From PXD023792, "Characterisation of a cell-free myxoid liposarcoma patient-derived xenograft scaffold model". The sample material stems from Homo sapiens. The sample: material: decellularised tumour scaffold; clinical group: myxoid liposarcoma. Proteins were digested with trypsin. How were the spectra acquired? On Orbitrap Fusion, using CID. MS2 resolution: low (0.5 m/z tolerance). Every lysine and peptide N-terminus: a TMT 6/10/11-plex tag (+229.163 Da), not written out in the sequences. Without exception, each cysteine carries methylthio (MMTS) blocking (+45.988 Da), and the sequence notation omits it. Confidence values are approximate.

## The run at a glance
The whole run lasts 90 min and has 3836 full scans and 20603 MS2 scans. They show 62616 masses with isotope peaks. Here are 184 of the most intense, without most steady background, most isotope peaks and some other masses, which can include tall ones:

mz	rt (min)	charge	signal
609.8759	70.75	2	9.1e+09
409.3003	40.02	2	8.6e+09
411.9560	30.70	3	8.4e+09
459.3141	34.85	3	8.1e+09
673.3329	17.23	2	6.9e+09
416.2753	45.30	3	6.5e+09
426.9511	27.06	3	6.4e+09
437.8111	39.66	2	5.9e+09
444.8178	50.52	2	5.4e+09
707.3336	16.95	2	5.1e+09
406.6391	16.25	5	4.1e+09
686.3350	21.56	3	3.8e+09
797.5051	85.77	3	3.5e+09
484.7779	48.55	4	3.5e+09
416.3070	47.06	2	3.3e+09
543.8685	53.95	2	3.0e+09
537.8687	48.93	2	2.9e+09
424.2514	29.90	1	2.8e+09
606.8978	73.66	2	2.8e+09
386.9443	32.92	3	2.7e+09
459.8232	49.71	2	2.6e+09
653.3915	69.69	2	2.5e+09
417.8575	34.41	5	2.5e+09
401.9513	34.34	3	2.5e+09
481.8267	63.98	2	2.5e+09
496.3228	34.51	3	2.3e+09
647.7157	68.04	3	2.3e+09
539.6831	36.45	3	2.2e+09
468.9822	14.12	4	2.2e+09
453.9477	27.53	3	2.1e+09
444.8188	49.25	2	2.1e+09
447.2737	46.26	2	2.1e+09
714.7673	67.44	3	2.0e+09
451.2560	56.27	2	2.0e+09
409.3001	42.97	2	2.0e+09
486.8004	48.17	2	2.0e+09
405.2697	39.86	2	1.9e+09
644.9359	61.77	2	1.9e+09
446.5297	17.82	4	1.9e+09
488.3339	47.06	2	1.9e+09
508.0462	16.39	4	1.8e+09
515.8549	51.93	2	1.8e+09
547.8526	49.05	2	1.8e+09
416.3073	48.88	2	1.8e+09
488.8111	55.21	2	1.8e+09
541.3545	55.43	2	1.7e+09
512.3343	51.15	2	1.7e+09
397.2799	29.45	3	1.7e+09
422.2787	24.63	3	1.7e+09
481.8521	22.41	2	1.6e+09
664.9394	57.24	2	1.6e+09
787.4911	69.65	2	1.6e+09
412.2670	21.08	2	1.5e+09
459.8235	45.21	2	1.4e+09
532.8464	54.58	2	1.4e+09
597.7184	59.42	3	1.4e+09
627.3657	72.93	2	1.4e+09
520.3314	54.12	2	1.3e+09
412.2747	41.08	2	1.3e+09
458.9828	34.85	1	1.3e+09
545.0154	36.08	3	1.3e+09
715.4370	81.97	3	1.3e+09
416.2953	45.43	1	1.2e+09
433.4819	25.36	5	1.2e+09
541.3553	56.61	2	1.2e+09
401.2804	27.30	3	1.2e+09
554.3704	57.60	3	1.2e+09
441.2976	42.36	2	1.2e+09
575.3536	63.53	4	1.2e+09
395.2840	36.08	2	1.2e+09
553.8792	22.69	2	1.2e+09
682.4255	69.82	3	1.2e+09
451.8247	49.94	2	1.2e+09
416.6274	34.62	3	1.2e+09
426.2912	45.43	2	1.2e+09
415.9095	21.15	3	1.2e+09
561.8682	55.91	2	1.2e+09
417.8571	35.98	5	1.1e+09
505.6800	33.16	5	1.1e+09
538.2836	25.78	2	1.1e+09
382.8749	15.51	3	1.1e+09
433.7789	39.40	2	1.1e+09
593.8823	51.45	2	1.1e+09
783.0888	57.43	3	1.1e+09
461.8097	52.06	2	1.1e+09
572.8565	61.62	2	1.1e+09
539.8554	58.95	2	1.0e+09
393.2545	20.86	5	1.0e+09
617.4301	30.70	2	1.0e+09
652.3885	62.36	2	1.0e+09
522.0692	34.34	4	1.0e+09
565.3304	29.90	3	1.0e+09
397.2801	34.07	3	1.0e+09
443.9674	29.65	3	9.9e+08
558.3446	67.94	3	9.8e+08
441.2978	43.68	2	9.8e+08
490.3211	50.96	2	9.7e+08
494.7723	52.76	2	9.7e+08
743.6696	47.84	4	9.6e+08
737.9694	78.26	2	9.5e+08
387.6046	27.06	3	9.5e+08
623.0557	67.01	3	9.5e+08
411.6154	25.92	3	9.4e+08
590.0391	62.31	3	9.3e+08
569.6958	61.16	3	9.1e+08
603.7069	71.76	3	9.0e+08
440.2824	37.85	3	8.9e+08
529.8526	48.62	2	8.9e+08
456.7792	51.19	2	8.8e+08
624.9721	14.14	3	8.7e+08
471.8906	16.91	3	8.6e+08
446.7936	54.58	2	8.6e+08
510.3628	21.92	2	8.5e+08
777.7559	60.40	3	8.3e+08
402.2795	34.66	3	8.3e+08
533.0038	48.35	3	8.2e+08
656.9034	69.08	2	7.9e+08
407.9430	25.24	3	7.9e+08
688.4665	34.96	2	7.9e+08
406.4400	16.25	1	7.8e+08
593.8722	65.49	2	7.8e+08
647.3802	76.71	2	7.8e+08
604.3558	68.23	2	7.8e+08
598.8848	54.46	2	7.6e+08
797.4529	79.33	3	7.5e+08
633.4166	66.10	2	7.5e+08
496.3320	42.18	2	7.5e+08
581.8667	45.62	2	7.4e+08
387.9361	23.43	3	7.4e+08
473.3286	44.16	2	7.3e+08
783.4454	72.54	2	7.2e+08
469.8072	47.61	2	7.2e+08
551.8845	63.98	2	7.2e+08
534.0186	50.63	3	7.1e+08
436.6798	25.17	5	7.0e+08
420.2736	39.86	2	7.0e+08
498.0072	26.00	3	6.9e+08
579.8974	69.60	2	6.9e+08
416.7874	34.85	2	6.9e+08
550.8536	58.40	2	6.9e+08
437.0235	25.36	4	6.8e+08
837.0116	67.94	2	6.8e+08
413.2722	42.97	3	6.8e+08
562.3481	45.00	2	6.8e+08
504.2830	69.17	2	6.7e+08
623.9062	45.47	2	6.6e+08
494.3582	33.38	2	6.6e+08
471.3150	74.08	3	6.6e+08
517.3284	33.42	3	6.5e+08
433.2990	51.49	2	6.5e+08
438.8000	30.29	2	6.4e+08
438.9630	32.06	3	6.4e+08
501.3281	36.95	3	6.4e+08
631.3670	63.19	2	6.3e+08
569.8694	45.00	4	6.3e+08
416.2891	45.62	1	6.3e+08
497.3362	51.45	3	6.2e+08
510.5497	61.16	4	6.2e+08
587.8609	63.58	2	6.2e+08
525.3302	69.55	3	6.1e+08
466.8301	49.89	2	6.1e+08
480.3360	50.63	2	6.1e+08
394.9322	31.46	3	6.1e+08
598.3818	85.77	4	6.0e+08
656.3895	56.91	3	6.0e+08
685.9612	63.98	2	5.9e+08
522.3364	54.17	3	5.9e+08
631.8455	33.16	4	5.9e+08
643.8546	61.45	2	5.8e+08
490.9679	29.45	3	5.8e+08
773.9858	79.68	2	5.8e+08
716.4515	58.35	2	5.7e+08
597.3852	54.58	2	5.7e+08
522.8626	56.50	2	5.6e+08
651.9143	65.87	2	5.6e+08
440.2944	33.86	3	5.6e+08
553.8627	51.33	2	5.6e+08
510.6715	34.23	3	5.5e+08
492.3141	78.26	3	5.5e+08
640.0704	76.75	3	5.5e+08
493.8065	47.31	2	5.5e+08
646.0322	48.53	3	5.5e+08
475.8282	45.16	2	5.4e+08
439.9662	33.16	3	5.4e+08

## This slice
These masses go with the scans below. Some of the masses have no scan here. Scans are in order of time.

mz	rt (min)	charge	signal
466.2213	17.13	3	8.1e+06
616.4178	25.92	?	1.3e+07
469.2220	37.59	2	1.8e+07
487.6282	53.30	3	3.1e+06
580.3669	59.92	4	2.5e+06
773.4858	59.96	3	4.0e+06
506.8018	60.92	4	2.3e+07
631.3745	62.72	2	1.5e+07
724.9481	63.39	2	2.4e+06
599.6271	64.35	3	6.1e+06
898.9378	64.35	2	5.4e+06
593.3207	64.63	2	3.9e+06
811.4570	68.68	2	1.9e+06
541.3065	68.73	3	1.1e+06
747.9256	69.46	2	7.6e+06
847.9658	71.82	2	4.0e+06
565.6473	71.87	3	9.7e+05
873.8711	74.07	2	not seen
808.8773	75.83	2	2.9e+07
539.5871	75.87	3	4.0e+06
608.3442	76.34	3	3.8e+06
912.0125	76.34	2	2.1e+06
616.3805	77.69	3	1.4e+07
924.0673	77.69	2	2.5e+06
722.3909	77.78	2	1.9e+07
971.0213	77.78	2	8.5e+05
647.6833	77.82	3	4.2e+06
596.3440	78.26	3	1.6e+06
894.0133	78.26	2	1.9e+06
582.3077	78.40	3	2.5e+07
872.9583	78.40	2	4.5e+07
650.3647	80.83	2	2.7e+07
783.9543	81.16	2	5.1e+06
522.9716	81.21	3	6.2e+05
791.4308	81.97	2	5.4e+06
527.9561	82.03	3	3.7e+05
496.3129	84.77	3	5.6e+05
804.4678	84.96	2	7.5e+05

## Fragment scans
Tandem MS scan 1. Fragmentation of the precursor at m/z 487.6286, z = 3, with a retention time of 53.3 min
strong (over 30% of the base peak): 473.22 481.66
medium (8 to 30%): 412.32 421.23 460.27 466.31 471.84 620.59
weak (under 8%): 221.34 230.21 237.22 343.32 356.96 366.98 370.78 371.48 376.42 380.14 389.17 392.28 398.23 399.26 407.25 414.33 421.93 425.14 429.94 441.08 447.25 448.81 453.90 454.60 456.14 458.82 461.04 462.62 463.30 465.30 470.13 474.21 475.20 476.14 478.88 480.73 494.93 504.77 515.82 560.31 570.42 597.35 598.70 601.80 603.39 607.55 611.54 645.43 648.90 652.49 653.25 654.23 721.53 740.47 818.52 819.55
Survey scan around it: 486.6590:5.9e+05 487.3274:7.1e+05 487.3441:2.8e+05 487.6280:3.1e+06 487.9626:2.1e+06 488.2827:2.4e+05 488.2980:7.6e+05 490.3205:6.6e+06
Ions assigned: b4^2 370.78 | y1 376.42 | b5-H2O^2 412.32 | y5^2 429.94 | y2 473.22 | y2 M+1 474.21 | precursor-H2O^3 481.66 | y3 620.59 | y4 721.53
Top hit: ILM[+15.9949]HTFPK
Certainty: 0.98
Runners-up: -

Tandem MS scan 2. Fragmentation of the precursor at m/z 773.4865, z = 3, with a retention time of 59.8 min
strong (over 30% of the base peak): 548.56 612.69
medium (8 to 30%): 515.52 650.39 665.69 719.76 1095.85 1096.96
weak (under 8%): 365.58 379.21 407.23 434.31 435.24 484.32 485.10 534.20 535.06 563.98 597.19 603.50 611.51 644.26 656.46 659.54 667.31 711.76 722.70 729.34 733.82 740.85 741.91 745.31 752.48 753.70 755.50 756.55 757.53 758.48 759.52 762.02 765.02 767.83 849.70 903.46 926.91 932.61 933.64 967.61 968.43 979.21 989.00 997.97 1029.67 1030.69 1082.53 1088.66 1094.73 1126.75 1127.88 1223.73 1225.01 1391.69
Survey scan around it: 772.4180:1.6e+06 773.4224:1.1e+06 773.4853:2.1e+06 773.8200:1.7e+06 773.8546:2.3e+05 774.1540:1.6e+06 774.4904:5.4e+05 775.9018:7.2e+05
Ions assigned: b3^2 379.21 | y8^2 515.52 | b6^2 548.56 | y9^2 563.98 | b7^2 597.19 | y10^2 612.69 | b3 757.53 | b3 M+1 758.48 | y8 1029.67 | y8 M+1 1030.69 | b6 1095.85 | b6 M+1 1096.96 | y9 1126.75 | y10 1223.73
Top hit: KAVPLQPPPPLTSASK
Certainty: 0.98
Runners-up: -

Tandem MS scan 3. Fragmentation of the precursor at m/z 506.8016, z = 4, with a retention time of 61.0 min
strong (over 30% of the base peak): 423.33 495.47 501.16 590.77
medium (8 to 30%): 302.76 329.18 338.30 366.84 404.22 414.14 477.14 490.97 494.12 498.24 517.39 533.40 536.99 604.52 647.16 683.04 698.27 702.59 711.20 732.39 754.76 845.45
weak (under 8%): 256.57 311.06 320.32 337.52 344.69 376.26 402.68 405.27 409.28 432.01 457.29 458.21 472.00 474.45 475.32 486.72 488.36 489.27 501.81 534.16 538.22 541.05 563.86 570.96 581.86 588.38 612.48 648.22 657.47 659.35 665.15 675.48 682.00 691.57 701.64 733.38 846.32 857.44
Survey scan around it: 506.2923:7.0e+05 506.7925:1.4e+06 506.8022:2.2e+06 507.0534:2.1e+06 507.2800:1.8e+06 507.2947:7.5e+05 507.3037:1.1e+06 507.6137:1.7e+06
Ions assigned: no ion series assigned
Top hit: unassigned

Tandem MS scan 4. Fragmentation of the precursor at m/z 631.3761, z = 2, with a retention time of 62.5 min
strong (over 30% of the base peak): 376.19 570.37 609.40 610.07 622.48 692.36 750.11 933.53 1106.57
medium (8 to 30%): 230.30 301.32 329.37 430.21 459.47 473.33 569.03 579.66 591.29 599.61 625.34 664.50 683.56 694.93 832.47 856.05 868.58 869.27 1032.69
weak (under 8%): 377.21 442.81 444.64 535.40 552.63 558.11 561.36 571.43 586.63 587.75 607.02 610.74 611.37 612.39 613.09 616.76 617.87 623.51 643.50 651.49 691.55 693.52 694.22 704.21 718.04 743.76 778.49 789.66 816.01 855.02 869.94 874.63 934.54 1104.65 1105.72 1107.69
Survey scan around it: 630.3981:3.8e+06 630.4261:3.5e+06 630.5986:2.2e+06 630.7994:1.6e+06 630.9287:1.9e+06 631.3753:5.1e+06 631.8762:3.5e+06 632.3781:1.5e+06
Ions assigned: a1 301.32 | b1 329.37 | y1 376.19 | y1 M+1 377.21 | b2 430.21 | y2 473.33 | b3-H2O 561.36 | y3 570.37 | y3 M+1 571.43 | precursor-H2O^2 622.48 | y4 683.56 | b4 692.36 | b4 M+1 693.52 | y5 832.47 | b6-H2O 868.58 | y6 933.53 | y6 M+1 934.54
Top hit: VTCLPPK
Certainty: 0.99
Runners-up: -

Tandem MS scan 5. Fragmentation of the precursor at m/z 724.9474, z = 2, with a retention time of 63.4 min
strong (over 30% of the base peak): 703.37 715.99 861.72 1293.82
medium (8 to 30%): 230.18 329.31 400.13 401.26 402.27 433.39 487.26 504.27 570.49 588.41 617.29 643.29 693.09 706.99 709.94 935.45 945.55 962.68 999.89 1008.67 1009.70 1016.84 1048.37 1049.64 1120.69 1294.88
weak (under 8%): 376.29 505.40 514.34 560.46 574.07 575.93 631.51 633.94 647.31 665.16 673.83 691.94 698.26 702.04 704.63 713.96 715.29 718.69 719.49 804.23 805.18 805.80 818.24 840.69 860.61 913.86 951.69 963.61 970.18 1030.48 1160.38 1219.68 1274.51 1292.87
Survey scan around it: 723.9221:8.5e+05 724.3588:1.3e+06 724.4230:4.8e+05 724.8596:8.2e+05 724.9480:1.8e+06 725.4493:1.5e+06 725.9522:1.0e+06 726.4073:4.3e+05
Ions assigned: b1 329.31 | y1 376.29 | b2 400.13 | y2 433.39 | b3 487.26 | y3 504.27 | y3 M+1 505.40 | a4 560.46 | b4-H2O 570.49 | b4 588.41 | y4 617.29 | precursor-H2O^2 715.99 | y6 861.72 | b7 945.55 | y7 962.68 | y7 M+1 963.61 | b8 1016.84 | y8 1049.64 | y9 1120.69
Top hit: VASTPFLAGK
Certainty: 0.99
Runners-up: -

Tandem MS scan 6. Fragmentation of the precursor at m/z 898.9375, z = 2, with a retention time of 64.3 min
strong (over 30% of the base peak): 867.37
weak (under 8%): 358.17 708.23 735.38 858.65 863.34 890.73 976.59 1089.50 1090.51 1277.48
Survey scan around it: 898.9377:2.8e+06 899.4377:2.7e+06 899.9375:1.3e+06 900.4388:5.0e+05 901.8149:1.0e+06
Ions assigned: b1 358.17 | y6 708.23 | b4 735.38 | b5 863.34 | precursor-NH3^2 890.73 | b7 1089.50
Top hit: QVCEQLISGQM[+15.9949]NR
Certainty: 0.90
Runners-up: -

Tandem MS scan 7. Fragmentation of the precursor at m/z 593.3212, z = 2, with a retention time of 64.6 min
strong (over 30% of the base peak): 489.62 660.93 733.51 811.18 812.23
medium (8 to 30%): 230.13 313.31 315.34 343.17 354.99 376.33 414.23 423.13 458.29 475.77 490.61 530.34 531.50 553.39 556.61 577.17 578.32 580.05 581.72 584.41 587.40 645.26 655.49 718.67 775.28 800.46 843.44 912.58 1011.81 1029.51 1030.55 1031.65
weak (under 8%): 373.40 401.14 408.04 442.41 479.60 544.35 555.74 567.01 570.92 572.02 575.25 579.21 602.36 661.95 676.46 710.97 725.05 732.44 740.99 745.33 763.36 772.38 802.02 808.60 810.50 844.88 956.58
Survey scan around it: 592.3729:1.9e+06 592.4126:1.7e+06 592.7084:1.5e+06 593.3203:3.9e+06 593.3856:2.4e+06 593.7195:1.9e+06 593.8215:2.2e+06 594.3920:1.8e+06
Ions assigned: a1 315.34 | b1 343.17 | b2 414.23 | y3 423.13 | b3 577.17 | precursor-H2O^2 584.41 | b4 676.46 | b5-H2O 745.33 | b5 763.36 | y6 772.38 | y7 843.44 | b6 912.58
Top hit: LAYVSCVR
Certainty: 0.90
Runners-up: -

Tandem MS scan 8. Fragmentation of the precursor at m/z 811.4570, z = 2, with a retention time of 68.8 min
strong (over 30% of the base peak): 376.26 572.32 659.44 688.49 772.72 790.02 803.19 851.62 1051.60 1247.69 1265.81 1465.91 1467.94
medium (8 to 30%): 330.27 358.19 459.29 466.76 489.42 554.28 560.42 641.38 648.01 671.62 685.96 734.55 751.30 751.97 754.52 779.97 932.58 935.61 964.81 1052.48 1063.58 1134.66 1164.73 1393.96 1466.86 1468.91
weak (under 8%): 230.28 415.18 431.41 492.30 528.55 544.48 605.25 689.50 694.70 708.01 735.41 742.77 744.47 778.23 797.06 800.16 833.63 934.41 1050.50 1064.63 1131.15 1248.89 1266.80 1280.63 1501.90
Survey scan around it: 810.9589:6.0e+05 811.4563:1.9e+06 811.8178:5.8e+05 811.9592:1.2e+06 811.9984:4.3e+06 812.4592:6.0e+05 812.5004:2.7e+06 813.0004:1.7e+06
Ions assigned: y1-H2O 358.19 | y1 376.26 | b2 492.30 | b3 605.25 | y4 688.49 | y4 M+1 689.50 | b4 734.55 | b4 M+1 735.41 | b5 833.63 | b6 934.41
Top hit: LCIEVTPQSK
Certainty: 0.95
Runners-up: -

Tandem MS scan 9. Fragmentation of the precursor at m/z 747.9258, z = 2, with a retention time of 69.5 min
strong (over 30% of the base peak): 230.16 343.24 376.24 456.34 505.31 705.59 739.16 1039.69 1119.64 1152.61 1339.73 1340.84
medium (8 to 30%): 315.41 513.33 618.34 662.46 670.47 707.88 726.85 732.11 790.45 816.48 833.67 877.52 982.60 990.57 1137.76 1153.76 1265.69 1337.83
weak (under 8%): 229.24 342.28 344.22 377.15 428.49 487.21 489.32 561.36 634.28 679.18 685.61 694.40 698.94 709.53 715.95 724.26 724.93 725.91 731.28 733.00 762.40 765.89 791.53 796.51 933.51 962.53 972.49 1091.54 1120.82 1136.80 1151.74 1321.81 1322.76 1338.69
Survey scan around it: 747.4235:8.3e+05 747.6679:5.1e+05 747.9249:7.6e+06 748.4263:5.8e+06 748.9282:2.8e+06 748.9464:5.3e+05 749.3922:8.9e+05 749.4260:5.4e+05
Ions assigned: a1 315.41 | b1 343.24 | y1 376.24 | y1 M+1 377.15 | a2 428.49 | b2 456.34 | y2-H2O 487.21 | y2 505.31 | b3 513.33 | y3 618.34 | b4 662.46 | y4 705.59 | precursor-H2O^2 739.16 | a5 762.40 | b5 790.45 | b5 M+1 791.53 | y5-NH3 816.48 | y5 833.67 | b6 877.52 | a7 962.53 | b7-H2O 972.49 | y6 982.60 | b7 990.57 | y7 1039.69 | a8 1091.54 | b8 1119.64 | b8 M+1 1120.82 | y8 1152.61 | y8 M+1 1153.76
Top hit: LLGCQSIEK
Certainty: 0.99
Runners-up: -

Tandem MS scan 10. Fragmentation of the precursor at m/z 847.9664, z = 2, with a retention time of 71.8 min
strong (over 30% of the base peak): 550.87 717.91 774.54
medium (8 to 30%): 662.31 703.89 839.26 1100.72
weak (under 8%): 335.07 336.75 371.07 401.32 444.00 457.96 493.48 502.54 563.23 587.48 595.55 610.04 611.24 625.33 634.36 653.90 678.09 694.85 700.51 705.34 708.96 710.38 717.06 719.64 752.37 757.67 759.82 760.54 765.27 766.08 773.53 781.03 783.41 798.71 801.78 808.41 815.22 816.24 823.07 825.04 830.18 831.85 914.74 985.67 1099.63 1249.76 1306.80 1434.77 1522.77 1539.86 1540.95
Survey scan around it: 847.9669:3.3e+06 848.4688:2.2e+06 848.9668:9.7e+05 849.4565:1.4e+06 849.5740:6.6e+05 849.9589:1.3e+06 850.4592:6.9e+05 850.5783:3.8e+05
Ions assigned: b5^2 493.48 | b6^2 550.87 | b1 587.48 | b7^2 625.33 | b8^2 653.90 | b2 700.51 | b9^2 717.91 | b10^2 774.54 | precursor-H2O^2 839.26 | b4 914.74 | b5 985.67 | b6 1100.72 | b7 1249.76 | b8 1306.80 | b9 1434.77
Top hit: KITIADCGQLE
Certainty: 0.99
Runners-up: -

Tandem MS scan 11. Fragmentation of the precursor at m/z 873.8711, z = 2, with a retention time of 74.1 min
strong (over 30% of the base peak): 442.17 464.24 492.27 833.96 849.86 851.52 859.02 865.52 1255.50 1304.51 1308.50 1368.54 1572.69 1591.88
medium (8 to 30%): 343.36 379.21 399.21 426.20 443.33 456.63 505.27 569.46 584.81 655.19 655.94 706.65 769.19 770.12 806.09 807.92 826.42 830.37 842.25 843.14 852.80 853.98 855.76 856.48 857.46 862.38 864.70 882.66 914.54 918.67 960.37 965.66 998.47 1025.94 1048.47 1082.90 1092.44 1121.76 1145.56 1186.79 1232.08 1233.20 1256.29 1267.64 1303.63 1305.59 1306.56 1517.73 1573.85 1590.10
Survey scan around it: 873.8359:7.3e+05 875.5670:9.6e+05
Ions assigned: b1 379.21 | a2 464.24 | b2 492.27 | b3 655.19 | y8-H2O 960.37 | b7 998.47 | y9 1092.44 | b8 1145.56 | y10 1255.50 | b9 1308.50 | y11 1368.54 | b11 1572.69 | b11 M+1 1573.85
Top hit: CIYNTAGFYCDR
Certainty: 0.99
Runners-up: -

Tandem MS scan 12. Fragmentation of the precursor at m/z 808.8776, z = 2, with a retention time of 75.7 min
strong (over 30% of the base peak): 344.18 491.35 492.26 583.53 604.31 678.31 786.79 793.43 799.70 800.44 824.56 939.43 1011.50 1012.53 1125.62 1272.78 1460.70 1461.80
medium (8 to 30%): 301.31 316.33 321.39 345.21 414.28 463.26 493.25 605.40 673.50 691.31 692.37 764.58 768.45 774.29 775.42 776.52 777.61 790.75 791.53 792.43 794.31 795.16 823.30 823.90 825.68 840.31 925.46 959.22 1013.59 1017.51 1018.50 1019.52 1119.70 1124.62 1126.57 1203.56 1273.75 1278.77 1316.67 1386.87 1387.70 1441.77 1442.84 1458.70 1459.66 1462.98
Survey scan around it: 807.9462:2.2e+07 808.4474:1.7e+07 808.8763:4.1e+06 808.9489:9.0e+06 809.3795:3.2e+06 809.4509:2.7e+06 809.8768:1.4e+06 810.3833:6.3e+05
Ions assigned: b1 301.31 | b2 414.28 | b4 678.31 | precursor-H2O^2 799.70 | y8-NH3 823.30 | y8 840.31 | y9 939.43 | b9 1119.70 | y11 1203.56 | y12 1316.67
Top hit: ALCDVGTAISCSR
Certainty: 0.99
Runners-up: -

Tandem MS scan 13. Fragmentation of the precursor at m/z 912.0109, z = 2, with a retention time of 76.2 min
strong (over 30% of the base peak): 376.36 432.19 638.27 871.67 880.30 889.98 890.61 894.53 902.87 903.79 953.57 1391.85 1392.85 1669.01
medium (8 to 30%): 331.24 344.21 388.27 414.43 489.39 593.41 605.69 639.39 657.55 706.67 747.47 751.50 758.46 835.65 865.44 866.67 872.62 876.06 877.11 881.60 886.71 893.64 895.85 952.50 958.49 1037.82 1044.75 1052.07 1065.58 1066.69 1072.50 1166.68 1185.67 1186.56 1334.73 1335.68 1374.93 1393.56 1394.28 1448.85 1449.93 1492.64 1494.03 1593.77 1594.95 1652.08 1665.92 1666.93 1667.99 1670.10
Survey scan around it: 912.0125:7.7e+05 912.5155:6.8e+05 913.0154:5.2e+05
Ions assigned: b1 331.24 | y1 376.36 | b2-H2O 414.43 | b2 432.19 | y2 489.39 | y3 638.27 | b4 657.55 | y4 751.50 | b5 758.46 | y5 865.44 | b6 871.67 | b6 M+1 872.62 | precursor-H2O^2 902.87 | y6 952.50 | b7 958.49 | y7 1065.58 | y7 M+1 1066.69 | b8 1072.50 | y8 1166.68 | b9 1185.67 | b10 1334.73 | y10 1391.85 | y11 1492.64
Top hit: TTPQTLSNLCLK
Certainty: 0.99
Runners-up: -

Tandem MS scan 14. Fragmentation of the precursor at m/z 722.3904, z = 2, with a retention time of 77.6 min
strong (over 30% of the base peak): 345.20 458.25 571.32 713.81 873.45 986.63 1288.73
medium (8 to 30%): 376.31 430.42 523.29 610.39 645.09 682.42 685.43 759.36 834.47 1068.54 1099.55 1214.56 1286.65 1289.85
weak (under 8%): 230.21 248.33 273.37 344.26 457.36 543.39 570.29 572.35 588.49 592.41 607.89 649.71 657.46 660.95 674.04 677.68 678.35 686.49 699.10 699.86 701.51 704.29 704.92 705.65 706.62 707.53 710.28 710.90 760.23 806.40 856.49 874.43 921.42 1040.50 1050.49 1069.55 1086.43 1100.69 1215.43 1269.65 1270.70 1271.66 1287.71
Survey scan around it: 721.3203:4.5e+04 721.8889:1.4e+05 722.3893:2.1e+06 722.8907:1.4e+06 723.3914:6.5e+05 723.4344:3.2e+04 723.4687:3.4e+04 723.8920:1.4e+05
Ions assigned: b1 345.20 | y1 376.31 | a2 430.42 | b2 458.25 | y2 523.29 | a3 543.39 | b3 571.32 | b3 M+1 572.35 | y3-H2O 592.41 | y3 610.39 | a4 657.46 | b4 685.43 | b4 M+1 686.49 | precursor-H2O^2 713.81 | y4 759.36 | y4 M+1 760.23 | a5 806.40 | b5 834.47 | y5-NH3 856.49 | y5 873.45 | y5 M+1 874.43 | b6 921.42 | y6 986.63 | a7 1040.50 | b7-H2O 1050.49 | b7 1068.54 | b7 M+1 1069.55 | y7 1099.55 | y7 M+1 1100.69
Top hit: DLLNCSFK
Certainty: 0.99
Runners-up: -

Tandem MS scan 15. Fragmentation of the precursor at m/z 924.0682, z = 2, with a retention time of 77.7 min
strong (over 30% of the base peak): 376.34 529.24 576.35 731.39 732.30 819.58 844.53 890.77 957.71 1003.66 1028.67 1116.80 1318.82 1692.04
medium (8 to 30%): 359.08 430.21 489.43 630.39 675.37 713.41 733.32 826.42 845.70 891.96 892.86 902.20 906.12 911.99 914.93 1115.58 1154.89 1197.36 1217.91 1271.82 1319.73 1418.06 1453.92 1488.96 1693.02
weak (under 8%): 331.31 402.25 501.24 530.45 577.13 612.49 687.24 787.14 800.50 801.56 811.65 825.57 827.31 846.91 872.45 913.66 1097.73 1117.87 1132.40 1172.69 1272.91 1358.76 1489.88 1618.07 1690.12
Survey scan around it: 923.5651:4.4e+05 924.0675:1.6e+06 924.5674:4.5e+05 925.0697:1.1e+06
Ions assigned: a1 331.31 | b1 359.08 | y1 376.34 | a2 402.25 | b2 430.21 | y2 489.43 | a3 501.24 | b3 529.24 | y3 576.35 | b4-H2O 612.49 | b4 630.39 | y4 675.37 | b5-H2O 713.41 | b5 731.39 | y5 732.30 | y5 M+1 733.32 | y6 819.58 | b6-H2O 826.42 | b6-H2O M+1 827.31 | b6 844.53 | b6 M+1 845.70 | y7-H2O 872.45 | y7 890.77 | y7 M+1 891.96 | precursor-H2O^2 914.93 | b7 957.71 | y8 1003.66 | b8 1028.67 | b9-H2O 1097.73 | b9 1115.58 | y9 1116.80 | y9 M+1 1117.87 | b10 1172.69 | y10 1217.91 | b11 1271.82 | b11 M+1 1272.91 | y11 1318.82 | y11 M+1 1319.73 | b12 1358.76 | y12 1418.06 | b13-H2O 1453.92 | y13 1488.96 | y13 M+1 1489.88
Top hit: EAVTTLIASGVSIK
Certainty: 0.99
Runners-up: -

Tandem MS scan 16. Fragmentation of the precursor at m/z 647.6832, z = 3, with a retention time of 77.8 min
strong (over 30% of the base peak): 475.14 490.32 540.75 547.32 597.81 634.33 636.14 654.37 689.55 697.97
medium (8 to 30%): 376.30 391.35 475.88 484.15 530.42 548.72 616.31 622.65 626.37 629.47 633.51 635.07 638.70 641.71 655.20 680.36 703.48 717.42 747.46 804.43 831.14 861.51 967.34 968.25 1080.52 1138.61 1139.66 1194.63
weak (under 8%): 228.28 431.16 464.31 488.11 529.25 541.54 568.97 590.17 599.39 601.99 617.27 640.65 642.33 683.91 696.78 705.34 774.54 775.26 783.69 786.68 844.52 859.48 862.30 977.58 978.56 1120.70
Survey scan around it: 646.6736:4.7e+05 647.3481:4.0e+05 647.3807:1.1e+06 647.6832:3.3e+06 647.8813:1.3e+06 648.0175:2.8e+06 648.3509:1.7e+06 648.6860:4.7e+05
Ions assigned: y1 376.30 | y6^2 431.16 | b6-H2O^2 475.14 | b6^2 484.15 | y2 490.32 | y3-H2O 529.25 | b7^2 540.75 | y3 547.32 | b3 590.17 | b8^2 597.81 | y4-H2O 616.31 | y4 634.33 | precursor-H2O^3 641.71 | b9^2 654.37 | b10^2 697.97 | b4 703.48 | b11-H2O^2 717.42 | y5 747.46 | b12-H2O^2 774.54 | b5 804.43 | y6-NH3 844.52 | y6 861.51 | b6 967.34 | b6 M+1 968.25 | b7 1080.52 | y8-NH3 1120.70 | b8 1194.63
Top hit: CPNLTYLNLSGNK
Certainty: 0.99
Runners-up: -

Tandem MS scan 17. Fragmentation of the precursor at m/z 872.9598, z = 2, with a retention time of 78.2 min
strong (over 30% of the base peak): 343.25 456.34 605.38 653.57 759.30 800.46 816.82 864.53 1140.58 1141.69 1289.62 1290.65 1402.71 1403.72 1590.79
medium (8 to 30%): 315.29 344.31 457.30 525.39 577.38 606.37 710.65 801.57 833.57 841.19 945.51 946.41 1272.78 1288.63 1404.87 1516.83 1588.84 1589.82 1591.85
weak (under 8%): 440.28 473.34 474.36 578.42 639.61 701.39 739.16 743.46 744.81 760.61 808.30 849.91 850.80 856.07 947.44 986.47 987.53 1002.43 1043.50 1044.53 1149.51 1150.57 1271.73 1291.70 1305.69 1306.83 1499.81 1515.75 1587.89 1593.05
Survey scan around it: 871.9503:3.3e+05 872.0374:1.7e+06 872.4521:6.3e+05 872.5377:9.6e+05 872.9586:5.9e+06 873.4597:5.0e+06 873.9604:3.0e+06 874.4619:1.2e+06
Ions assigned: a1 315.29 | y3 or b1 343.25 | y4 440.28 | b2 456.34 | b2 M+1 457.30 | a3 577.38 | b3 605.38 | b3 M+1 606.37 | b10^2 653.57 | y6 743.46 | b5 759.30 | y7 800.46 | y7 M+1 801.57 | b7 945.51 | y9 986.47 | y9 M+1 987.53 | b8 1002.43 | y10 1043.50 | y11 1140.58 | b9 1149.51 | b9 M+1 1150.57 | y12-H2O 1271.73 | b10-NH3 1288.63 | y12 1289.62 | b10 1305.69 | y13 1402.71 | b12-NH3 1499.81 | b12 1516.83
Top hit: ILCPGGEGFRPNPI
Certainty: 0.99
Runners-up: -

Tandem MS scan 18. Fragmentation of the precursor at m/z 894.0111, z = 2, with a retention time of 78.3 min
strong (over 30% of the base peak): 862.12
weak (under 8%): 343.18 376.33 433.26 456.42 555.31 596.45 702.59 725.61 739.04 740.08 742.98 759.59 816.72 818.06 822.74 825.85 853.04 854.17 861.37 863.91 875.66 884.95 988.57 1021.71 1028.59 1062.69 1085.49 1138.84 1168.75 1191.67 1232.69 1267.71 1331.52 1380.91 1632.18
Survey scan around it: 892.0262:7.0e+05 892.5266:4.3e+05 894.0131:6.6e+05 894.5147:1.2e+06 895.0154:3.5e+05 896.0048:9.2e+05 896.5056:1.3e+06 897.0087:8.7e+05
Ions assigned: b1 343.18 | y1 376.33 | b2 456.42 | b3 555.31 | y3 596.45 | b4 702.59 | y4 725.61 | b5 759.59 | precursor-H2O^2 884.95 | b8 1062.69 | b9 1191.67 | y9 1232.69 | y10 1331.52
Top hit: LLVFGGM[+15.9949]VEYGK
Certainty: 0.99
Runners-up: -

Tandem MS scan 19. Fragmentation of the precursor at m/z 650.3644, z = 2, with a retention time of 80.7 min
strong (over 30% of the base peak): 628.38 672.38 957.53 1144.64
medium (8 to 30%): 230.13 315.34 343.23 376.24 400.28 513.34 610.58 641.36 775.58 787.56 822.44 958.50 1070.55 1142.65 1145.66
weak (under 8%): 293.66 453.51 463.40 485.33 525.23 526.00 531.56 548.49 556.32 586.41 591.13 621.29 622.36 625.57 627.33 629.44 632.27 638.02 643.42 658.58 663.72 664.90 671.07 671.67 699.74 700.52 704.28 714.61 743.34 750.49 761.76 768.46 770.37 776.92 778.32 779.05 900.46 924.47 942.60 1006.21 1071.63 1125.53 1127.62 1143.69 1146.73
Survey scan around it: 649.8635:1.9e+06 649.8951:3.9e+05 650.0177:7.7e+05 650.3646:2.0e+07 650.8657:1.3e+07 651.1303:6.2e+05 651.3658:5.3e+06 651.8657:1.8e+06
Ions assigned: a1 315.34 | b1 343.23 | y1 376.24 | b2 400.28 | a3 485.33 | b3 513.34 | y2 525.23 | b4 628.38 | b4 M+1 629.44 | precursor-H2O^2 641.36 | y3 672.38 | y4-NH3 770.37 | b5 775.58 | y4 787.56 | y5 900.46 | b6 924.47 | y6 957.53 | y6 M+1 958.50
Top hit: IGLDFCK
Certainty: 0.99
Runners-up: -

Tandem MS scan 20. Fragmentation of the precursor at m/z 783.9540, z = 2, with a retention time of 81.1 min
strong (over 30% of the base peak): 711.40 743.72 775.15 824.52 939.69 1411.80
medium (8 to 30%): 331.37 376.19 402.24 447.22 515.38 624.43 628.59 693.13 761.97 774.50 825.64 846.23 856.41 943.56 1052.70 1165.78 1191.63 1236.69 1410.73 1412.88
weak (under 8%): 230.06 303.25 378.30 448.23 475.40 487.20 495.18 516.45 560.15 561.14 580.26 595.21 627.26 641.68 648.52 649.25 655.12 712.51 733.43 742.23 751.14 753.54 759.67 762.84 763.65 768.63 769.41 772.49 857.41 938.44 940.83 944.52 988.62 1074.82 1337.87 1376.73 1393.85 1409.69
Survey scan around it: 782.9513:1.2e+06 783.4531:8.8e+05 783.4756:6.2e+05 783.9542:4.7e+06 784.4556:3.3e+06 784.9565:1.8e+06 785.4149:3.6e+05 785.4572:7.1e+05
Ions assigned: a1 303.25 | b1 331.37 | y1 376.19 | b2 402.24 | y2 475.40 | b3 515.38 | b3 M+1 516.45 | y3 624.43 | b4 628.59 | y4 711.40 | y4 M+1 712.51 | b5 743.72 | precursor-H2O^2 775.15 | y5 824.52 | y5 M+1 825.64 | b6 856.41 | b6 M+1 857.41 | y6 939.69 | y6 M+1 940.83 | b7 943.56 | b7 M+1 944.52 | y7 1052.70 | y8 1165.78 | b9 1191.63 | y9 1236.69
Top hit: TALLDISCVK
Certainty: 0.99
Runners-up: -

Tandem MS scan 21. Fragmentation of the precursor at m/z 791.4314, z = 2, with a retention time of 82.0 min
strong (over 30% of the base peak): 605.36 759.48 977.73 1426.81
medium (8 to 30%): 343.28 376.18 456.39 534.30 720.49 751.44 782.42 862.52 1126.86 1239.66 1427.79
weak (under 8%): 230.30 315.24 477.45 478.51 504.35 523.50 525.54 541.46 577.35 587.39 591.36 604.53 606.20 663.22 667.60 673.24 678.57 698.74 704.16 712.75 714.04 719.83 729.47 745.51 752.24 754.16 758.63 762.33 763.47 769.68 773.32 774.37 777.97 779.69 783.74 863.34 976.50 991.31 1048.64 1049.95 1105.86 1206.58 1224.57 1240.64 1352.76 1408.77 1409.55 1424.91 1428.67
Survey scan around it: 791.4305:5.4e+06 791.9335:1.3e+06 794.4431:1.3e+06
Ions assigned: a1 315.24 | b1 343.28 | y1 376.18 | b2 456.39 | y2 477.45 | y3 534.30 | a3 577.35 | y4 or b3 605.36 | y5 720.49 | a4 763.47 | precursor-H2O^2 782.42 | b5 862.52 | b5 M+1 863.34 | y7 977.73 | b7 1048.64 | y8 1126.86 | b9 1206.58 | y9 1239.66 | y9 M+1 1240.64
Top hit: LLCWADAGTK
Certainty: 0.99
Runners-up: -

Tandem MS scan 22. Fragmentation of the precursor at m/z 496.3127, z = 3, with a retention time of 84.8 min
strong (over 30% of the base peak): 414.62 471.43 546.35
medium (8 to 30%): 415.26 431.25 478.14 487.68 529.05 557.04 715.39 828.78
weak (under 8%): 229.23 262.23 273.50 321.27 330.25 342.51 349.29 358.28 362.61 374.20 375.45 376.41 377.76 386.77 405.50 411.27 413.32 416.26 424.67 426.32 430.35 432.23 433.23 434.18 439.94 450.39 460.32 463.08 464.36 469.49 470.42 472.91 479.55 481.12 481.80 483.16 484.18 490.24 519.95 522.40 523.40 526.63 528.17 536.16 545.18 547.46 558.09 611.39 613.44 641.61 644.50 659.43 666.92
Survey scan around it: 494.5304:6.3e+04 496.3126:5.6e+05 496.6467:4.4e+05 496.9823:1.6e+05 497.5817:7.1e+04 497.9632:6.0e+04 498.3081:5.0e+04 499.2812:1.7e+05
Ions assigned: y4^2 330.25 | y1 376.41 | b5^2 414.62 | b6^2 471.43 | y3 546.35 | y4 659.43 | b4 715.39
Top hit: EQDLILAVK
Certainty: 0.90
Runners-up: -

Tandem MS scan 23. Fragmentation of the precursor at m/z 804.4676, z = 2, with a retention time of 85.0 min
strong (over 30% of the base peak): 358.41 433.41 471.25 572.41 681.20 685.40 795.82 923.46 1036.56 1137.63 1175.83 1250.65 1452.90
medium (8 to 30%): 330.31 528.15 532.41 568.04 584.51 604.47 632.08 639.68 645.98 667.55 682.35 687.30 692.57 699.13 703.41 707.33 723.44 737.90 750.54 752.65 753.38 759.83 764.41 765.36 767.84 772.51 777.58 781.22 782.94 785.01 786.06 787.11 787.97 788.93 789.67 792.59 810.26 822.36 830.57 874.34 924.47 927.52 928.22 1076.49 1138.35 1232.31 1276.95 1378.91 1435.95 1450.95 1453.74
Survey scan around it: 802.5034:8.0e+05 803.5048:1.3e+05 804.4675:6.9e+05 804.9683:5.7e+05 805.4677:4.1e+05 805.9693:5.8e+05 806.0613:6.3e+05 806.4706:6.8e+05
Ions assigned: a1 330.31 | y2 433.41 | b2 471.25 | y3 532.41 | b3 572.41 | y4 681.20 | y4 M+1 682.35 | b4 685.40 | precursor-H2O^2 795.82 | y5 810.26 | y6 923.46 | y6 M+1 924.47 | b6 927.52 | y7 1036.56 | b7 1076.49 | y8 1137.63 | y9 1250.65
Top hit: QITLLECVGK
Certainty: 0.99
Runners-up: -

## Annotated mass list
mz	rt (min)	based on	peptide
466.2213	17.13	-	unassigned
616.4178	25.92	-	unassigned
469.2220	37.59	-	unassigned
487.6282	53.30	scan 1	ILM[+15.9949]HTFPK
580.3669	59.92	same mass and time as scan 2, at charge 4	KAVPLQPPPPLTSASK
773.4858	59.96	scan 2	KAVPLQPPPPLTSASK
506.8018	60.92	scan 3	unassigned
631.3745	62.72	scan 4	VTCLPPK
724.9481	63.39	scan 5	VASTPFLAGK
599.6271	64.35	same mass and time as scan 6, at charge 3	QVCEQLISGQM[+15.9949]NR
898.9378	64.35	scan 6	QVCEQLISGQM[+15.9949]NR
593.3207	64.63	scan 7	LAYVSCVR
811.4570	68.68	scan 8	LCIEVTPQSK
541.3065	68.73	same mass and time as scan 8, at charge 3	LCIEVTPQSK
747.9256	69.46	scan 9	LLGCQSIEK
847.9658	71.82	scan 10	KITIADCGQLE
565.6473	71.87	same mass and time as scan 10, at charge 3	KITIADCGQLE
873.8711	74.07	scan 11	CIYNTAGFYCDR
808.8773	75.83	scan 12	ALCDVGTAISCSR
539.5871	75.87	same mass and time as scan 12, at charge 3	ALCDVGTAISCSR
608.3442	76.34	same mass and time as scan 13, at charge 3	TTPQTLSNLCLK
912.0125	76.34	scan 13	TTPQTLSNLCLK
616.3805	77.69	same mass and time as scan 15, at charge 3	EAVTTLIASGVSIK
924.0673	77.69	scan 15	EAVTTLIASGVSIK
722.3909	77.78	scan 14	DLLNCSFK
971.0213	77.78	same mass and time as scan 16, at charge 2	CPNLTYLNLSGNK
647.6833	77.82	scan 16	CPNLTYLNLSGNK
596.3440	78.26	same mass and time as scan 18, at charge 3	LLVFGGM[+15.9949]VEYGK
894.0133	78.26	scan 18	LLVFGGM[+15.9949]VEYGK
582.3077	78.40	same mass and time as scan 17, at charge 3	ILCPGGEGFRPNPI
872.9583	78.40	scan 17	ILCPGGEGFRPNPI
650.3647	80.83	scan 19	IGLDFCK
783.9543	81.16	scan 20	TALLDISCVK
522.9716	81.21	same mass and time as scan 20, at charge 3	TALLDISCVK
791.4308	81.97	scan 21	LLCWADAGTK
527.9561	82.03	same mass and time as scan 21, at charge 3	LLCWADAGTK
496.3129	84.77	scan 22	EQDLILAVK
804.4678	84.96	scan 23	QITLLECVGK